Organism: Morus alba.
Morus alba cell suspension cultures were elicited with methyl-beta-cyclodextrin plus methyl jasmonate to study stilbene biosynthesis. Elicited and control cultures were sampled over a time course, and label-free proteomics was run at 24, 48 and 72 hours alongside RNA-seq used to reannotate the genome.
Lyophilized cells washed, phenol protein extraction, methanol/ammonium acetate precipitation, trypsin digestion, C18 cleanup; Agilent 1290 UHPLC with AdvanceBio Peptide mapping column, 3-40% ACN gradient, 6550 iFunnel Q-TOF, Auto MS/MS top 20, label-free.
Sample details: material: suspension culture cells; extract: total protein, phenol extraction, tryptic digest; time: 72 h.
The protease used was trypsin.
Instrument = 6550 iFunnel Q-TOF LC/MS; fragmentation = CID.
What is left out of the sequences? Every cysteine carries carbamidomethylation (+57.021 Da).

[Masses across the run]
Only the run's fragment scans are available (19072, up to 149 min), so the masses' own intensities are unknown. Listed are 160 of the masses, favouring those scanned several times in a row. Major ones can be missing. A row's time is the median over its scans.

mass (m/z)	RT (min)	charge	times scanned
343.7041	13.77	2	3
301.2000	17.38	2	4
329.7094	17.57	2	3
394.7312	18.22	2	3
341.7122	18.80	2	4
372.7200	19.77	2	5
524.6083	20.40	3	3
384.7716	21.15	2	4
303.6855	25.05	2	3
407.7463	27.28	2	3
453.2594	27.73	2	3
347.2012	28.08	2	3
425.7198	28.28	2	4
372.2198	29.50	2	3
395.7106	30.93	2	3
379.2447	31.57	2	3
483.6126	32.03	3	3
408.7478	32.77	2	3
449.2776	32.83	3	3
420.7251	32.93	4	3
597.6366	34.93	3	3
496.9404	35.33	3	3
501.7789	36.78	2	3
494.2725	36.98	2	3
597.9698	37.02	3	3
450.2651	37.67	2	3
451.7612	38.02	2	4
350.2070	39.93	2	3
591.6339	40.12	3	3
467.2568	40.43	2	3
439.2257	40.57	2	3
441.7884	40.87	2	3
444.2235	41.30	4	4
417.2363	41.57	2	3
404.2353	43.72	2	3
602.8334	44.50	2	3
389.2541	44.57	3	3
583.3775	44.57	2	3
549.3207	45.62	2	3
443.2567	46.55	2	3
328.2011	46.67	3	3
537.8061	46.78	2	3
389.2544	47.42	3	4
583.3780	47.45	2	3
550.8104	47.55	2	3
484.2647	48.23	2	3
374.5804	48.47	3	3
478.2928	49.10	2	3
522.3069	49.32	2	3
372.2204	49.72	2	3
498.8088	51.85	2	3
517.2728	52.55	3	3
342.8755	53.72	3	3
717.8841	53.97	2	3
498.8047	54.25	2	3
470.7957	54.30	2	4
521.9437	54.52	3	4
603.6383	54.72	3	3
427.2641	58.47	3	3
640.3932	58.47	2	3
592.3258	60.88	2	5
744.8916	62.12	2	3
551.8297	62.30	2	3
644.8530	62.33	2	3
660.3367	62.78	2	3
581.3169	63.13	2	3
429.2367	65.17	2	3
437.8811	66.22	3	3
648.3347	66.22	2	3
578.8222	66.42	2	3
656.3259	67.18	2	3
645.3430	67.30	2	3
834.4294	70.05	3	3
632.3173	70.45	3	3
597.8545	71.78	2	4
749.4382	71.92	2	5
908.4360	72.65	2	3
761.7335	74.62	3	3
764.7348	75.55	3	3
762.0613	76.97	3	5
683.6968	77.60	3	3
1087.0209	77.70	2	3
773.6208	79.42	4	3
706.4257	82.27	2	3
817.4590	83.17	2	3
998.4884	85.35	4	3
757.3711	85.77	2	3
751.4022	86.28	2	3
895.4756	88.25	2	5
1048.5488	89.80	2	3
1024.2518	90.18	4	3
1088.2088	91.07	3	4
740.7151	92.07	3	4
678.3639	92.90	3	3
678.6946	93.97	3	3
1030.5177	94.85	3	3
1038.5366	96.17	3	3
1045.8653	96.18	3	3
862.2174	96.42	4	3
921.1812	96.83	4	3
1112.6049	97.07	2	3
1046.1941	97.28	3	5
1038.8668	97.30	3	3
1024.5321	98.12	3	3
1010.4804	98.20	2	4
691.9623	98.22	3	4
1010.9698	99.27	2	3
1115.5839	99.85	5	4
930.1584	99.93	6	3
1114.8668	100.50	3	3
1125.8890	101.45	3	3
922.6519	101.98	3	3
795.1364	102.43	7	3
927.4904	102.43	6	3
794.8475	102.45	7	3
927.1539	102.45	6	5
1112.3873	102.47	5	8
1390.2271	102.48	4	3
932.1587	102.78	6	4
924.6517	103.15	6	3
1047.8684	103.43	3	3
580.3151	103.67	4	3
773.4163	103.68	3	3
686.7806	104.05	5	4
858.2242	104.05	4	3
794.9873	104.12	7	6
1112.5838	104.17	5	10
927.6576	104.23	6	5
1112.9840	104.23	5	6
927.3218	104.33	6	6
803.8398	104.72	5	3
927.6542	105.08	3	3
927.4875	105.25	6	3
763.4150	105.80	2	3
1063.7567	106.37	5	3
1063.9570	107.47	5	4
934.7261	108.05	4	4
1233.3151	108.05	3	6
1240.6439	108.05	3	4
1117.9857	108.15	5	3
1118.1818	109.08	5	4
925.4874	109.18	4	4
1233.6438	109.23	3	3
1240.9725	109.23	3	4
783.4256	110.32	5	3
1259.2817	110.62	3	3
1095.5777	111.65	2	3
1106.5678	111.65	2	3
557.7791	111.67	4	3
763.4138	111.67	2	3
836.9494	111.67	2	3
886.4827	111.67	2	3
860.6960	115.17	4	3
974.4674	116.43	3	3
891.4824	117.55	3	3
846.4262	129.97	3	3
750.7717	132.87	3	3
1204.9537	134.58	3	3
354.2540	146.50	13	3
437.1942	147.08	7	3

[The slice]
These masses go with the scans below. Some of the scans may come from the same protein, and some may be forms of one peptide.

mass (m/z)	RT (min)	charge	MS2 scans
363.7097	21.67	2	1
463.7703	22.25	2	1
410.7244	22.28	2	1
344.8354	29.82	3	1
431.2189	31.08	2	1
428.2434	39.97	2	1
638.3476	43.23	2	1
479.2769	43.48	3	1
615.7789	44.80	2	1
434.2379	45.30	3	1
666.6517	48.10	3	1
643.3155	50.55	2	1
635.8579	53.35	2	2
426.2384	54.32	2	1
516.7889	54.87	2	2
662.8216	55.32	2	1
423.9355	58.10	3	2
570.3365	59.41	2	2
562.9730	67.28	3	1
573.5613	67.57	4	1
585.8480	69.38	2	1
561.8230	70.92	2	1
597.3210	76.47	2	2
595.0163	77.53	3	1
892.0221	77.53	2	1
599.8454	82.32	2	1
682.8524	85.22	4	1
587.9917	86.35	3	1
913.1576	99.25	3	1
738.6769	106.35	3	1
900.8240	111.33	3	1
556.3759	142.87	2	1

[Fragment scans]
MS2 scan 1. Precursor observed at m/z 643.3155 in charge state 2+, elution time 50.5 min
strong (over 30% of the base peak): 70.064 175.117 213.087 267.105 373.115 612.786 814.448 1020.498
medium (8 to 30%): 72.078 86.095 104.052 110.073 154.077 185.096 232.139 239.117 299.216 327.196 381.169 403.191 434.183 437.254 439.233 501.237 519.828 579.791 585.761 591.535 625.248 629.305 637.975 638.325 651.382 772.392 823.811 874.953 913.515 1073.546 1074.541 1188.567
Proposed sequence: PDCVYTIYVR
Certainty: 0.99
Could also be: none found
Protein: PLAT domain-containing protein (L484_003952, W9RJ27, Morus notabilis)
Identified fragments:
ion	m/z
Imm-P	70.064
Imm-L/I	86.095
y1	175.117
b2	213.087
b3	373.115
y3	437.254
y5	651.382
y6	814.448
y7	913.515
y8	1073.546
y8 M+1	1074.541
y9	1188.567

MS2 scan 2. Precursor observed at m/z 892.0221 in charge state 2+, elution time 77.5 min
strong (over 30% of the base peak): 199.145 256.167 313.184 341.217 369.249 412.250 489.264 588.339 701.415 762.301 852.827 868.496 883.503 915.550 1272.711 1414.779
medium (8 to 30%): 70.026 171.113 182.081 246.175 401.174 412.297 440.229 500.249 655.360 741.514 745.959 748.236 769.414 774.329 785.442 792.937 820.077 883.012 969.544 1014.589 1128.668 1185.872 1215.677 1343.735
Proposed sequence: VVGLAAGSNVTLLVDQVK
Certainty: 0.99
Could also be: none found
Protein: 1-deoxy-D-xylulose-5-phosphate reductoisomerase (DXR, A0A1D8KVV4, Morus alba)
Identified fragments:
ion	m/z
internal-GL	171.113
b2	199.145
b3	256.167
internal-GLAA	313.184
internal-VGLA	341.217
b4	369.249
y4	489.264
y5	588.339
y6	701.415
b9	769.414
y16^2	792.937
b10	868.496
parent-18^2	883.012
parent-17^2	883.503
y8	915.550
b11	969.544
y10	1128.668
y11	1215.677
y12	1272.711
y13	1343.735
y14	1414.779

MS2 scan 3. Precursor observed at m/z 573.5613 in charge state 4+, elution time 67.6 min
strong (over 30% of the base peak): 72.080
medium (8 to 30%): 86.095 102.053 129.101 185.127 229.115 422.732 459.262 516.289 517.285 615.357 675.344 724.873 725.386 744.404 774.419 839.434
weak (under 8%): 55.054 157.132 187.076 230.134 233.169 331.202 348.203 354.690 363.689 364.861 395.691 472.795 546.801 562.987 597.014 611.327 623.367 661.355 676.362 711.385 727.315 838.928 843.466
Proposed sequence: KFPHIPGTDVAGEVVEVGQGVR
Certainty: 0.90
Could also be: none found
Protein: Putative quinone-oxidoreductase-like protein (L484_015814, W9RLQ1, Morus notabilis)
Identified fragments:
ion	m/z
Imm-V	72.080
Imm-L/I	86.095
Imm-E	102.053
y4^2	230.134
y3	331.202
internal-PHI	348.203
b10^3	364.861
y4	459.262
y5	516.289
b10^2	546.801
y6	615.357
b5	623.367
b13^2	675.344
b14^2	724.873
y7	744.404
b15^2	774.419
b16^2	838.928
b16^2 M+1	839.434
y8	843.466

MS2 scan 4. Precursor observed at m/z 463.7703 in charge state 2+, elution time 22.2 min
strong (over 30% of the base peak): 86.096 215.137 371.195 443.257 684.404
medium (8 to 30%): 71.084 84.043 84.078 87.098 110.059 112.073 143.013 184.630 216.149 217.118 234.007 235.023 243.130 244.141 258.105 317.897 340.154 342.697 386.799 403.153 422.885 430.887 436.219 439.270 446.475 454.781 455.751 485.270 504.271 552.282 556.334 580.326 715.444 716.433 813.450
Proposed sequence: IEQIPQAK
Certainty: 0.90
Could also be: none found
Protein: Putative NAD(P)H-dependent oxidoreductase 1 (L484_012247, W9RMY9, Morus notabilis)
Identified fragments:
ion	m/z
Imm-L/I	86.096
Imm-L/I M+1	87.098
a2	215.137
b2	243.130
b3	371.195
y4	443.257
y6	684.404
y7	813.450

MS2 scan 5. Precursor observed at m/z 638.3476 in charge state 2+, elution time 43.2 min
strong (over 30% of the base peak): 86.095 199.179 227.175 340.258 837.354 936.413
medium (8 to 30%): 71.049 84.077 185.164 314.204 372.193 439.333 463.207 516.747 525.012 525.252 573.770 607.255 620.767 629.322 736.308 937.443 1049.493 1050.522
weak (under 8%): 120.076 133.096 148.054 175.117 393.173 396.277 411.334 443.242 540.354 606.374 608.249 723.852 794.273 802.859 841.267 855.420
Proposed sequence: LLIVTEGSAGCR
Certainty: 0.90
Could also be: none found
Protein: fructokinase (L484_002798, W9SXQ4, Morus notabilis)
Identified fragments:
ion	m/z
Imm-L/I	86.095
y1	175.117
a2	199.179
b2	227.175
internal-IVT	314.204
b3	340.258
a4	411.334
b4	439.333
y4	463.207
y10-17^2	516.747
y10^2	525.252
y6	607.255
y7	736.308
y8	837.354
y9	936.413
y10	1049.493

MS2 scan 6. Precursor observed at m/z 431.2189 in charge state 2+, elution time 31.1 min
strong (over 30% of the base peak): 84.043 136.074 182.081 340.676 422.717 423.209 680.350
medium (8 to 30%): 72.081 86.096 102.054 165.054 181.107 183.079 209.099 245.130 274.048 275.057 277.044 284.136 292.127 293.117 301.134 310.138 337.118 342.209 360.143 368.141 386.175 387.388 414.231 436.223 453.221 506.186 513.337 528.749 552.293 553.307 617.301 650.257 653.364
Proposed sequence: LMHAVQY
Certainty: 0.85
Could also be: none found
Protein: Putative quinone-oxidoreductase-like protein (L484_015814, W9RLQ1, Morus notabilis)
Identified fragments:
ion	m/z
Imm-V	72.081
Imm-Q-17	84.043
Imm-L/I	86.096
Imm-Y	136.074
y1	182.081
b2	245.130
y2-18	292.127
y2	310.138
b6^2	340.676
b4	453.221
b5	552.293
y5	617.301
b6	680.350

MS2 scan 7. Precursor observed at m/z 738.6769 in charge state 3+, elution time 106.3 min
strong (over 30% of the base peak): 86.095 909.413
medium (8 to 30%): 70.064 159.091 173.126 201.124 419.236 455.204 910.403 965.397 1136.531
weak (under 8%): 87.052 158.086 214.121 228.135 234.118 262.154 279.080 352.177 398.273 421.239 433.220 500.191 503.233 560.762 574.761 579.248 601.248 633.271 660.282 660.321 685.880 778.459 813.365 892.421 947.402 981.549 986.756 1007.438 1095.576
Proposed sequence: SLWDMMNSINLPYDDPFR
Certainty: 0.90
Could also be: none found
Protein: SHSP domain-containing protein (L484_016474, W9QR81, Morus notabilis)
Identified fragments:
ion	m/z
Imm-P	70.064
Imm-L/I	86.095
Imm-W	159.091
a2	173.126
b2	201.124
internal-IN	228.135
y3	419.236
y7^2	455.204
y8-17^2	503.233
b5	633.271
y11-17^2	660.321
y7	909.413
b8	965.397
y16^2	1007.438
y9	1136.531

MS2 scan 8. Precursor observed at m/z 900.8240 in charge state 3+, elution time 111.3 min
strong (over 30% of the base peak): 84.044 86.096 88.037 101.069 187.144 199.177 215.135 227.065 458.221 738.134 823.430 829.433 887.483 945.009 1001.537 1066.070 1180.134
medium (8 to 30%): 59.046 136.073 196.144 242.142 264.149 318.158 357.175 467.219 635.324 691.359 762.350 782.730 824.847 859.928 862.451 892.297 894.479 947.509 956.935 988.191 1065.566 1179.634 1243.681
Proposed sequence: TLQDLQLDYVDLYLIHWPVSIR
Certainty: 0.90
Could also be: none found
Protein: Aldo-keto reductase family 4 member C10 (L484_016980, W9QG57, Morus notabilis)
Identified fragments:
ion	m/z
Imm-Q-17	84.044
Imm-L/I	86.096
Imm-Y	136.073
a2	187.144
b2	215.135
internal-LQD	357.175
b4	458.221
y20^3	829.433
y14^2	887.483
y7	894.479
y15^2	945.009
y16^2	1001.537
b17^2	1065.566
y19^2	1179.634
y19^2 M+1	1180.134
y20^2	1243.681

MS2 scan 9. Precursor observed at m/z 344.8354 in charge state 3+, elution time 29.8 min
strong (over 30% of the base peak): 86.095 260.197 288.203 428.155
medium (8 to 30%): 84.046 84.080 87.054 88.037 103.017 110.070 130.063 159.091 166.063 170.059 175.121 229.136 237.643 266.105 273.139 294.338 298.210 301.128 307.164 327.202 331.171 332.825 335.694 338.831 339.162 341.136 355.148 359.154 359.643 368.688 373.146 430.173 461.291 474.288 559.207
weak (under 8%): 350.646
Proposed sequence: YHEEWIR
Certainty: 0.95
Could also be: none found
Protein: MORF/ORRM1/DAG-like MORF domain-containing protein (L484_018677, W9S797, Morus notabilis)
Identified fragments:
ion	m/z
Imm-E-18	84.046
Imm-L/I	86.095
Imm-H	110.070
Imm-W	159.091
y1	175.121
y3^2	237.643
a2	273.139
y2	288.203
b2	301.128
parent-18^3	338.831
parent-17^3	339.162
b5^2	373.146
b3	430.173
y3	474.288
b4	559.207

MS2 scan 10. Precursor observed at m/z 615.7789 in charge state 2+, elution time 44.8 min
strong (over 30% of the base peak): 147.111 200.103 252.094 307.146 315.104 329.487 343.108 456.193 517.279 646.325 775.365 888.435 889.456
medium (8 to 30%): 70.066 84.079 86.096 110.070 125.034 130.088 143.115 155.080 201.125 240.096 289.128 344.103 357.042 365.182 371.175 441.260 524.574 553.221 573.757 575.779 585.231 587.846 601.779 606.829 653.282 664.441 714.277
Proposed sequence: (+27.99)-GPCLEEPICK
Certainty: 0.90
Could also be: none found
Protein: PLAT domain-containing protein (L484_003952, W9RJ27, Morus notabilis)
Identified fragments:
ion	m/z
Imm-P	70.066
Imm-L/I	86.096
y1-17	130.088
y1	147.111
a2	155.080
y2	307.146
b3	343.108
internal-PCL	371.175
b4	456.193
y4	517.279
b5	585.231
y5	646.325
b6	714.277
y6	775.365
y7	888.435

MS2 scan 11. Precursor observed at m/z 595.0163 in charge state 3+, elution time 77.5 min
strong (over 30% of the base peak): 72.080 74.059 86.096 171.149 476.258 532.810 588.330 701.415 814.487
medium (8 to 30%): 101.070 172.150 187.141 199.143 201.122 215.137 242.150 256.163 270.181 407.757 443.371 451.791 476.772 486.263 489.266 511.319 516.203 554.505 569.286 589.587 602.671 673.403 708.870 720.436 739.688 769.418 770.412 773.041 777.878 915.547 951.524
Same neutral mass as scan 2, in a different charge state and at about the same time. The peaks in common include that scan's b2, b3, b9, y4, y5, y6 and y8.
Proposed sequence: VVGLAAGSNVTLLVDQVK
Certainty: 0.99
Could also be: none found
Protein: 1-deoxy-D-xylulose-5-phosphate reductoisomerase (DXR, A0A1D8KVV4, Morus alba)
Identified fragments:
ion	m/z
Imm-V	72.080
y1^2	74.059
Imm-L/I	86.096
Imm-Q	101.070
a2	171.149
internal-TL-28	187.141
b2	199.143
internal-VT	201.122
internal-TL	215.137
internal-GLA	242.150
b3	256.163
internal-VGL	270.181
y7^2	407.757
y4	489.266
b6	511.319
y5	588.330
y6	701.415
b9	769.418
y7	814.487
y8	915.547
b11-18	951.524

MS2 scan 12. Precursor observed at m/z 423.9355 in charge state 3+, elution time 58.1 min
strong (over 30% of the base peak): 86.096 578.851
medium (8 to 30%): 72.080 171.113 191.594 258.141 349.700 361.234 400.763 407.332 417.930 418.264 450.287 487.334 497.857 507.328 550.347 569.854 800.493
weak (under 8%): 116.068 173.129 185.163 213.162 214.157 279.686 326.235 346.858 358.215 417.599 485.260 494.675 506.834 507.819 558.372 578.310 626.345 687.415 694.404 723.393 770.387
Proposed sequence: LGSIVIEAALKR
Certainty: 0.99
Could also be: none found
Protein: Acetyl-CoA acetyltransferase 1 (AACT1, A0A1D8KVU8, Morus alba)
Identified fragments:
ion	m/z
Imm-V	72.080
Imm-L/I	86.096
b2	171.113
internal-IV-28	185.163
internal-IV	213.162
b3	258.141
y5^2	279.686
parent-18^3	417.930
parent-17^3	418.264
y8^2	450.287
y4	487.334
y9^2	506.834
y10^2	550.347
y5	558.372
y11-18^2	569.854
y11^2	578.851
y6	687.415
b7-18	694.404
y7	800.493

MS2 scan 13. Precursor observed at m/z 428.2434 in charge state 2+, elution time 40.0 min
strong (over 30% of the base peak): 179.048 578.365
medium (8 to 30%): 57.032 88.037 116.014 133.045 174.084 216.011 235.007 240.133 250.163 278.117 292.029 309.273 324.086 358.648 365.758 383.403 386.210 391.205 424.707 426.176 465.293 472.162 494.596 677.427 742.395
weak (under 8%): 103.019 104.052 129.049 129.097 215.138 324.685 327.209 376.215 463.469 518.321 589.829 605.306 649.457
Proposed sequence: ITHLIVC
Certainty: 0.95
Could also be: none found
Protein: Chalcone synthase 4 (CHS4, A0A1B2LQS3, Morus notabilis)
Identified fragments:
ion	m/z
y1	179.048
b2	215.138
y2	278.117
y3	391.205
b5	578.365
b6	677.427
y6	742.395

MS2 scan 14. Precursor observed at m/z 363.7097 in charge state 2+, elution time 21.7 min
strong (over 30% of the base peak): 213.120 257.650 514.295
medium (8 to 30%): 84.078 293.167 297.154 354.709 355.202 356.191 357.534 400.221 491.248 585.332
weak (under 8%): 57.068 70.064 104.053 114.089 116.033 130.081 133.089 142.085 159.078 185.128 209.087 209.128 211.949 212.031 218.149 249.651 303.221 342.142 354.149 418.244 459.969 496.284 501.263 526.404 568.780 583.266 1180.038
Proposed sequence: unassigned

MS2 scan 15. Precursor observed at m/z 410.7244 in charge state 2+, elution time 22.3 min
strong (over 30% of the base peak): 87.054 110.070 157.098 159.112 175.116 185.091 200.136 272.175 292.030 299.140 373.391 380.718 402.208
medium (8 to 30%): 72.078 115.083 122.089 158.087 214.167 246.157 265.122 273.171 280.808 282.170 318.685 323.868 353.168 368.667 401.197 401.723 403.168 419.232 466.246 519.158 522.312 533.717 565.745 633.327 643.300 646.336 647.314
Proposed sequence: (+27.99)-GVNLHPR
Certainty: 0.80
Could also be: none found
Protein: Glutathione reductase (GR, A0A6G8IU05, Morus alba), if the peptide is right
Identified fragments:
ion	m/z
Imm-V	72.078
Imm-H	110.070
a2	157.098
y1	175.116
b2	185.091
y2	272.175
b3	299.140
y5^2	318.685
parent-18^2	401.723
parent-17^2	402.208
y4	522.312
b6	646.336

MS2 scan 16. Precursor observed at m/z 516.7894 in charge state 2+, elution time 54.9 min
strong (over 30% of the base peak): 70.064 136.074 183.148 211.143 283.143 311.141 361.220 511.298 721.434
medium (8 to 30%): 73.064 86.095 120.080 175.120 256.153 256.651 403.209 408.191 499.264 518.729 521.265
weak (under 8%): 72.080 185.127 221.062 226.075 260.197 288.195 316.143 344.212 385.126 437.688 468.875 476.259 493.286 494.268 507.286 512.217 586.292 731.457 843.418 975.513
Proposed sequence: unidentified

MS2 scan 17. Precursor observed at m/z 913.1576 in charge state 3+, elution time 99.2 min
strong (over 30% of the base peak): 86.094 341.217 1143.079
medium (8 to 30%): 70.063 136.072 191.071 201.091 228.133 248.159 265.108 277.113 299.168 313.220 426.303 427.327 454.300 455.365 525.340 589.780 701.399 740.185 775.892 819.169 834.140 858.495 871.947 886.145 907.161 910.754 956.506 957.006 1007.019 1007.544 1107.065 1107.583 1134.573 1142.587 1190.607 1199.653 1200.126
Proposed sequence: GGLLIAEATGISDTSLGFPHVPGIWTK
Certainty: 0.90
Could also be: none found
Protein: Putative 12-oxophytodienoate reductase 11 (L484_011643, W9RQG7, Morus notabilis)
Identified fragments:
ion	m/z
Imm-P	70.063
Imm-L/I	86.094
b3	228.133
y2	248.159
a4	313.220
b4	341.217
b5	454.300
b6	525.340
y6	701.399
parent-18^3	907.161
y18^2	956.506
y18^2 M+1	957.006
y19^2	1007.019
y21^2	1107.065
y22^2	1142.587
y23-17^2	1190.607

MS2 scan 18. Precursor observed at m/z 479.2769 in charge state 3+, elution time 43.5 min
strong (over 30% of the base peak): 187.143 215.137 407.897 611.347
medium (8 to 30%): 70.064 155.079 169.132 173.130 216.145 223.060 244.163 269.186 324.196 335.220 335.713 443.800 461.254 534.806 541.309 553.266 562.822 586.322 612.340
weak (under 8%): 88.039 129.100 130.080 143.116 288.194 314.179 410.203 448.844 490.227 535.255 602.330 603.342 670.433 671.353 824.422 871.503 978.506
Proposed sequence: TLPGPVSDPSKLPK
Certainty: 0.90
Could also be: none found
Protein: Glutamine synthetase (L484_004957, W9SA98, Morus notabilis)
Identified fragments:
ion	m/z
Imm-P	70.064
Imm-D	88.039
a2	187.143
b2	215.137
y2	244.163
y6^2	335.220
internal-PGPVSD	553.266
y11^2	562.822
y12-18^2	602.330
y12^2	611.347
y8	871.503

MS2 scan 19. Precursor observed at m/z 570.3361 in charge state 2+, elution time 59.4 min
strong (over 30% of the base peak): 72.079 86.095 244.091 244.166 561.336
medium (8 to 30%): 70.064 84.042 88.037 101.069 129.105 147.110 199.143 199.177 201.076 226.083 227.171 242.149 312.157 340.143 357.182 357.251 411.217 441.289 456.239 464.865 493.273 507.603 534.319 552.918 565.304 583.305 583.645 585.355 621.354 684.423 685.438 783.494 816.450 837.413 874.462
Proposed sequence: QDIVVVEIPK
Certainty: 0.99
Could also be: none found
Protein: Chalcone synthase 4 (CHS4, A0A1B2LQS3, Morus notabilis)
Identified fragments:
ion	m/z
Imm-P	70.064
Imm-V	72.079
Imm-L/I	86.095
a1	101.069
y1	147.110
internal-VV	199.143
b2-18	226.083
b2	244.091
y2	244.166
b3-17	340.143
b3	357.182
y3	357.251
b4	456.239
parent-18^2	561.336
y5	585.355
y6	684.423
y7	783.494

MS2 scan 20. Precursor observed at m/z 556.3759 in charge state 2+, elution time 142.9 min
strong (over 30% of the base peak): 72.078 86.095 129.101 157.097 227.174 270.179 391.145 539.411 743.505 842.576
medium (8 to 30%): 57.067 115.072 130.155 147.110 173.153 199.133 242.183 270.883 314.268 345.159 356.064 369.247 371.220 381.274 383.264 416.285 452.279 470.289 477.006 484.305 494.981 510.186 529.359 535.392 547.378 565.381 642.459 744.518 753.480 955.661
Proposed sequence: (+43.01)-ILVTLLGVLK
Certainty: 0.45
Could also be: (+43.01)-ILVTLIGVLK (0.45)
The sequence fits with Ile and with Leu.
Protein: Acetyl-CoA acetyltransferase 1 (AACT1, A0A1D8KVU8, Morus alba)
Identified fragments, taking the likeliest candidate:
ion	m/z
Imm-V	72.078
Imm-L/I	86.095
a1	129.101
b1	157.097
internal-LL	227.174
a2	242.183
b2	270.179
b3	369.247
internal-LLGV	383.264
y4	416.285
b4-18	452.279
b4	470.289
parent-18^2	547.378
b5-18	565.381
y6	642.459
y7	743.505
b7	753.480
y8	842.576
y9	955.661

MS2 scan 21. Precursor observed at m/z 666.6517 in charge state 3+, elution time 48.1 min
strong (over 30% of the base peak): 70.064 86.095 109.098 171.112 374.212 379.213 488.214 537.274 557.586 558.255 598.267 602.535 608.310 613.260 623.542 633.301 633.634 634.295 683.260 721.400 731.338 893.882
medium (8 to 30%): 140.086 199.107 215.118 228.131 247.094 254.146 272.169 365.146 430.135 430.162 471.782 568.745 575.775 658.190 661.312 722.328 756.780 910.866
Proposed sequence: TPDNEKYPSMNLAYAAGR
Certainty: 0.90
Could also be: none found
Protein: 1-deoxy-D-xylulose-5-phosphate reductoisomerase (DXR, A0A1D8KVV4, Morus alba)
Identified fragments:
ion	m/z
Imm-P	70.064
Imm-L/I	86.095
a2	171.112
b2	199.107
y2-17	215.118
y4	374.212
y5	537.274
y6	608.310
y7	721.400
b13-18^2	722.328
b13^2	731.338

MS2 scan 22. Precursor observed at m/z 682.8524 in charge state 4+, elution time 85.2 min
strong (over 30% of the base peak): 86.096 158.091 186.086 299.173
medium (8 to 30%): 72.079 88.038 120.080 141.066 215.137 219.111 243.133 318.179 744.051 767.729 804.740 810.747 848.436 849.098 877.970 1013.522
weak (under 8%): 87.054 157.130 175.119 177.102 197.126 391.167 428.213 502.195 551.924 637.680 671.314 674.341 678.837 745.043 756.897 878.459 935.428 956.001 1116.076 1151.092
Proposed sequence: none found

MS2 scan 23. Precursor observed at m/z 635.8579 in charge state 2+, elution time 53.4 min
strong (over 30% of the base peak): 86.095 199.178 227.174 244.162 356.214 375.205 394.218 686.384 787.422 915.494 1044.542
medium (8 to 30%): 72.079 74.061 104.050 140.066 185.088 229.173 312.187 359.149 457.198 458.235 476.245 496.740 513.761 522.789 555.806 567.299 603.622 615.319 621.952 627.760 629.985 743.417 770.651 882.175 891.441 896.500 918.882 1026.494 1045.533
Proposed sequence: ILEQTPLTMPK
Certainty: 0.99
Could also be: none found
Protein: SHSP domain-containing protein (L484_016474, W9QR81, Morus notabilis)
Identified fragments:
ion	m/z
Imm-L/I	86.095
Imm-M	104.050
a2	199.178
b2	227.174
y2	244.162
internal-TPL	312.187
b3	356.214
y3	375.205
y7^2	394.218
y4-18	458.235
y4	476.245
y9-18^2	513.761
b5-18	567.299
y6	686.384
y7	787.422
b8	896.500
y8	915.494
y9	1044.542

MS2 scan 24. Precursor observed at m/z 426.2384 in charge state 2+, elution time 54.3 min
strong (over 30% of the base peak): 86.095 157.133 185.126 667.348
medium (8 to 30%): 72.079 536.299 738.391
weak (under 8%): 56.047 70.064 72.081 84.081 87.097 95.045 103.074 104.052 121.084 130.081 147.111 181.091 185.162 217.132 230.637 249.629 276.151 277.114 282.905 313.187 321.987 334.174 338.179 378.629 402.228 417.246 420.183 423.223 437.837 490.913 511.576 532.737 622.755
Proposed sequence: LAMLFEK
Certainty: 0.99
Could also be: none found
Protein: 31 kDa ribonucleoprotein (L484_018949, W9RV57, Morus notabilis)
Identified fragments:
ion	m/z
Imm-K-17	84.081
Imm-L/I	86.095
Imm-L/I M+1	87.097
Imm-M	104.052
y1	147.111
a2	157.133
b2	185.126
y2	276.151
internal-FE	277.114
y5^2	334.174
y3	423.223
y4	536.299
y5	667.348
y6	738.391

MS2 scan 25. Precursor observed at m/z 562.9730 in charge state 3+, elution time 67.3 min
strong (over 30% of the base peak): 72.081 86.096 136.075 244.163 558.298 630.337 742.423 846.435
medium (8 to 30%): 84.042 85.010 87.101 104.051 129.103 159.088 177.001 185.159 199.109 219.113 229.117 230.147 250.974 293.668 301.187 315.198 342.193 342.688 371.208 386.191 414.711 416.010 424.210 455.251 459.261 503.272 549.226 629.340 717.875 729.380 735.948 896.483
Proposed sequence: TKPAGVEYVIAGWAPK
Certainty: 0.90
Could also be: none found
Protein: Glutathione S-transferase (L484_025426, W9RCX8, Morus notabilis)
Identified fragments:
ion	m/z
Imm-V	72.081
Imm-E-18	84.042
Imm-L/I	86.096
Imm-Y	136.075
Imm-W	159.088
internal-VE	229.117
b2	230.147
y2	244.163
y3	315.198
b7^2	342.193
b8-18^2	414.711
b5	455.251
y5	558.298
y6	629.340
y14^2	729.380
y7	742.423
b8	846.435

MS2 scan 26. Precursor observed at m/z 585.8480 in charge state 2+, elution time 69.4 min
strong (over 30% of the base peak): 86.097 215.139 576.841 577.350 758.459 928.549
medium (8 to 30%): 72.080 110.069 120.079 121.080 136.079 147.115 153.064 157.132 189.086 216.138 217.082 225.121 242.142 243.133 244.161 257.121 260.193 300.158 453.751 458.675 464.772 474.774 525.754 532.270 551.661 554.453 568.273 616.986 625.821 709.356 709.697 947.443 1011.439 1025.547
Proposed sequence: EIGLTFHLLK
Certainty: 0.98
Could also be: none found
Protein: Chalcone synthase 4 (CHS4, A0A1B2LQS3, Morus notabilis)
Identified fragments:
ion	m/z
Imm-L/I	86.097
Imm-H	110.069
Imm-F	120.079
y1	147.115
a2	215.139
b2-18	225.121
b2	243.133
y2	260.193
b3	300.158
parent-18^2	576.841
y6	758.459
y8	928.549

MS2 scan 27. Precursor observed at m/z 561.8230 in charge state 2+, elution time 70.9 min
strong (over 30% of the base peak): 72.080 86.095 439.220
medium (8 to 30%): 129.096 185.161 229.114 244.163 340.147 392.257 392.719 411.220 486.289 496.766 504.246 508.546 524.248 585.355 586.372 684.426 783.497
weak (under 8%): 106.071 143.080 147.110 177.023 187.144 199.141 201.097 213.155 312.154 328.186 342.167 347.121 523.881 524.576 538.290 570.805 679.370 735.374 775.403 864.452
Compared with scan 19, the neutral mass is about 17.03 Da lighter. Shared peaks include scan 19's y1, y2, y5, y6 and y7. Moved by the same mass: scan 19's b3 to 340.147, b4 to 439.220.
Proposed sequence: (-17.03)-QDIVVVEIPK
Certainty: 0.99
Could also be: none found
Protein: Chalcone synthase 4 (CHS4, A0A1B2LQS3, Morus notabilis)
Identified fragments:
ion	m/z
Imm-V	72.080
Imm-L/I	86.095
y1	147.110
internal-VV	199.141
y2	244.163
a3	312.154
internal-DIV	328.186
b3	340.147
y7^2	392.257
a4	411.220
b4	439.220
y4	486.289
b5	538.290
y5	585.355
y6	684.426
y7	783.497

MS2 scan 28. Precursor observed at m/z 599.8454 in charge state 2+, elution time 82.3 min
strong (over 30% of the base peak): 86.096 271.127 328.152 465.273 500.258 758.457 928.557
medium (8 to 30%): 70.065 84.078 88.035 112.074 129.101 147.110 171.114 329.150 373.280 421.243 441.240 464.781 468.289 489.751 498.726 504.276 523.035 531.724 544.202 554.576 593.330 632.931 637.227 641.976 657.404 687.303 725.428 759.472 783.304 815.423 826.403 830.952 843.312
Compared with scan 26, the neutral mass is about 27.99 Da heavier. Shared peaks include scan 26's y6 and y8. Shifted by that mass: that scan's b2 to 271.127, b3 to 328.152.
Proposed sequence: (+27.99)-EIGLTFHLLK
Certainty: 0.90
Could also be: none found
Protein: Chalcone synthase 4 (CHS4, A0A1B2LQS3, Morus notabilis)
Identified fragments:
ion	m/z
Imm-L/I	86.096
y1-18	129.101
b2	271.127
b3	328.152
y3	373.280
b4	441.240
y8^2	464.781
y5	657.404
y6	758.457
b7	826.403
y8	928.557

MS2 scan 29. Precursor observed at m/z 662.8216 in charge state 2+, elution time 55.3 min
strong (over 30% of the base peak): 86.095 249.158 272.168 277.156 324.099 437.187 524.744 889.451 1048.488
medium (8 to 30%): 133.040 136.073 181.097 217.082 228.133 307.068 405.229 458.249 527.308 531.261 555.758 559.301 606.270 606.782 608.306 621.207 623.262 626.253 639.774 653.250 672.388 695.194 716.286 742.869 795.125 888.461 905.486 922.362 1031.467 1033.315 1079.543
Proposed sequence: IYCSEITWPR
Certainty: 0.99
Could also be: none found
Protein: 1-deoxy-D-xylulose-5-phosphate reductoisomerase (DXR, A0A1D8KVV4, Morus alba)
Identified fragments:
ion	m/z
Imm-L/I	86.095
Imm-Y	136.073
internal-SE	217.082
a2	249.158
y2	272.168
b2	277.156
internal-YC	324.099
b3	437.187
y3	458.249
y8^2	524.744
y4	559.301
y9^2	606.270
b5	653.250
y5	672.388
y7	888.461
y8-17	1031.467
y8	1048.488

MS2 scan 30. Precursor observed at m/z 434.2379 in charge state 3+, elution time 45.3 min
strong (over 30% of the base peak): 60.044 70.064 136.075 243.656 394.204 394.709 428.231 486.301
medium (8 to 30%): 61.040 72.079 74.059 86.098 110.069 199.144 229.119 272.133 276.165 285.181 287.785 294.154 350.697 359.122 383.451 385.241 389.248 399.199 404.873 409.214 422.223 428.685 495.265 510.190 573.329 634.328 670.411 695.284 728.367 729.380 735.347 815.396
Proposed sequence: GVHLSAYSPLTR
Certainty: 0.90
Could also be: none found
Protein: Aldo-keto reductase family 4 member C10 (L484_016980, W9QG57, Morus notabilis)
Identified fragments:
ion	m/z
Imm-S	60.044
Imm-P	70.064
Imm-V	72.079
Imm-T	74.059
Imm-L/I	86.098
Imm-H	110.069
Imm-Y	136.075
y4^2	243.656
y2	276.165
b3	294.154
y3	389.248
b8-18^2	399.199
internal-HLSA	409.214
parent-18^3	428.231
y4	486.301
y5	573.329
b7	728.367
b8	815.396

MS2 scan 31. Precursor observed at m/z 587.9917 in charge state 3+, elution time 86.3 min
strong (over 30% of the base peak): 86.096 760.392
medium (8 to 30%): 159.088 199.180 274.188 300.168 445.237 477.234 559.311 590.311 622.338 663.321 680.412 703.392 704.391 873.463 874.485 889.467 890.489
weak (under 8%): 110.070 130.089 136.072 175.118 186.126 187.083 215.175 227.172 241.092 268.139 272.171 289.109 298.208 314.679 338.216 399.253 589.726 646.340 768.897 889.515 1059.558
Proposed sequence: IIAEYIWIGGSGLDVR
Certainty: 0.99
Could also be: none found
Protein: Glutamine synthetase (L484_004957, W9SA98, Morus notabilis)
Identified fragments:
ion	m/z
Imm-L/I	86.096
Imm-Y	136.072
Imm-W	159.088
y1	175.118
a2	199.180
b2	227.172
internal-IW-28	272.171
y2	274.188
b3	298.208
internal-IW	300.168
y5	559.311
b5	590.311
y6	646.340
b6	703.392
y8	760.392
y9	873.463
b7	889.467
y10	1059.558

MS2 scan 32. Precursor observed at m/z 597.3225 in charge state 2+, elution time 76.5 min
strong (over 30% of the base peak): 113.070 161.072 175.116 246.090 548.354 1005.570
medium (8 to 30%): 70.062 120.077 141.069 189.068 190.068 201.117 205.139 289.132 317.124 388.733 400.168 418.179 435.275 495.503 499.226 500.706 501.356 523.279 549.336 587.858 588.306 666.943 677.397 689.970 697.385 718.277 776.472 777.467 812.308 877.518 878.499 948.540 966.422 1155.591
Proposed sequence: GMGATVELLFR
Certainty: 0.99
Could also be: none found
Protein: Glutathione reductase (GR, A0A6G8IU05, Morus alba)
Identified fragments:
ion	m/z
a2	161.072
y1	175.116
b2	189.068
b3	246.090
a4	289.132
b4	317.124
y6^2	388.733
b5-18	400.168
b5	418.179
y3	435.275
b6-18	499.226
y4	548.354
parent-18^2	588.306
y5	677.397
y6	776.472
y7	877.518
y8	948.540
y9	1005.570

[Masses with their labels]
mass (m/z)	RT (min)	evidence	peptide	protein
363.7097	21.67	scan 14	unknown	-
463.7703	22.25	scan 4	IEQIPQAK	Putative NAD(P)H-dependent oxidoreductase 1 (W9RMY9)
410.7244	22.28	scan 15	(+27.99)-GVNLHPR (uncertain)	Glutathione reductase (A0A6G8IU05), if the peptide is right
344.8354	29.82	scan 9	YHEEWIR	MORF/ORRM1/DAG-like MORF domain-containing protein (W9S797)
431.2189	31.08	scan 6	LMHAVQY	Putative quinone-oxidoreductase-like protein (W9RLQ1)
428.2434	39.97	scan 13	ITHLIVC	CHS4
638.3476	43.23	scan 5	LLIVTEGSAGCR	fructokinase (W9SXQ4)
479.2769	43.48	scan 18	TLPGPVSDPSKLPK	Glutamine synthetase (W9SA98)
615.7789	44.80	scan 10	(+27.99)-GPCLEEPICK	PLAT domain-containing protein (W9RJ27)
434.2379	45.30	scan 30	GVHLSAYSPLTR	Aldo-keto reductase family 4 member C10 (W9QG57)
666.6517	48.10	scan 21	TPDNEKYPSMNLAYAAGR	DXR
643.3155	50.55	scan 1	PDCVYTIYVR	PLAT domain-containing protein (W9RJ27)
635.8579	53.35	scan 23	ILEQTPLTMPK	SHSP domain-containing protein (W9QR81)
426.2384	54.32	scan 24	LAMLFEK	31 kDa ribonucleoprotein (W9RV57)
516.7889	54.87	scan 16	unknown	-
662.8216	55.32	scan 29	IYCSEITWPR	DXR
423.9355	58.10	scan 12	LGSIVIEAALKR	AACT1
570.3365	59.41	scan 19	QDIVVVEIPK	CHS4
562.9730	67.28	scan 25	TKPAGVEYVIAGWAPK	Glutathione S-transferase (W9RCX8)
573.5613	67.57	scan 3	KFPHIPGTDVAGEVVEVGQGVR	Putative quinone-oxidoreductase-like protein (W9RLQ1)
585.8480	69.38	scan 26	EIGLTFHLLK	CHS4
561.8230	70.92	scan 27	(-17.03)-QDIVVVEIPK	CHS4
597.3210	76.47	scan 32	GMGATVELLFR	Glutathione reductase (A0A6G8IU05)
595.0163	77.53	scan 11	VVGLAAGSNVTLLVDQVK	DXR
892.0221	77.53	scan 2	VVGLAAGSNVTLLVDQVK	DXR
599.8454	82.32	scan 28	(+27.99)-EIGLTFHLLK	CHS4
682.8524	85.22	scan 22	unknown	-
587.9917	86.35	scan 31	IIAEYIWIGGSGLDVR	Glutamine synthetase (W9SA98)
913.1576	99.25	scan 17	GGLLIAEATGISDTSLGFPHVPGIWTK	Putative 12-oxophytodienoate reductase 11 (W9RQG7)
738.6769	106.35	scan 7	SLWDMMNSINLPYDDPFR	SHSP domain-containing protein (W9QR81)
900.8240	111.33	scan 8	TLQDLQLDYVDLYLIHWPVSIR	Aldo-keto reductase family 4 member C10 (W9QG57)
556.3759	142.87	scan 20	(+43.01)-ILVTLLGVLK (I or L uncertain)	AACT1

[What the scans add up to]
- Scans 1 and 10: 2 peptides of PLAT domain-containing protein (L484_003952, W9RJ27, Morus notabilis). These scans cover residues 26-35 and 91-100 of its 190 residues.
- Scans 2, 11, 21 and 29: 3 peptides of 1-deoxy-D-xylulose-5-phosphate reductoisomerase (DXR, A0A1D8KVV4, Morus alba). These scans cover residues 103-120, 353-362 and 375-392 of its 471 residues.
- Scans 3 and 6: 2 peptides of Putative quinone-oxidoreductase-like protein (L484_015814, W9RLQ1, Morus notabilis). These scans cover residues 10-16 and 70-91 of its 335 residues.
- Scans 7 and 23: 2 peptides of SHSP domain-containing protein (L484_016474, W9QR81, Morus notabilis). These scans cover residues 32-60 of its 194 residues.
- Scans 8 and 30: 2 peptides of Aldo-keto reductase family 4 member C10 (L484_016980, W9QG57, Morus notabilis). These scans cover residues 98-119 and 199-210 of its 307 residues.
- Scans 12 and 20: 2 peptides of Acetyl-CoA acetyltransferase 1 (AACT1, A0A1D8KVU8, Morus alba). These scans cover residues 38-49 and 368-377 of its 403 residues.
- Scans 13, 19, 26, 27 and 28: 3 peptides of Chalcone synthase 4 (CHS4, A0A1B2LQS3, Morus notabilis). These scans cover residues 98-107, 127-133 and 263-272 of its 394 residues.
- Scans 18 and 31: 2 peptides of Glutamine synthetase (L484_004957, W9SA98, Morus notabilis). These scans cover residues 19-34 and 39-52 of its 356 residues.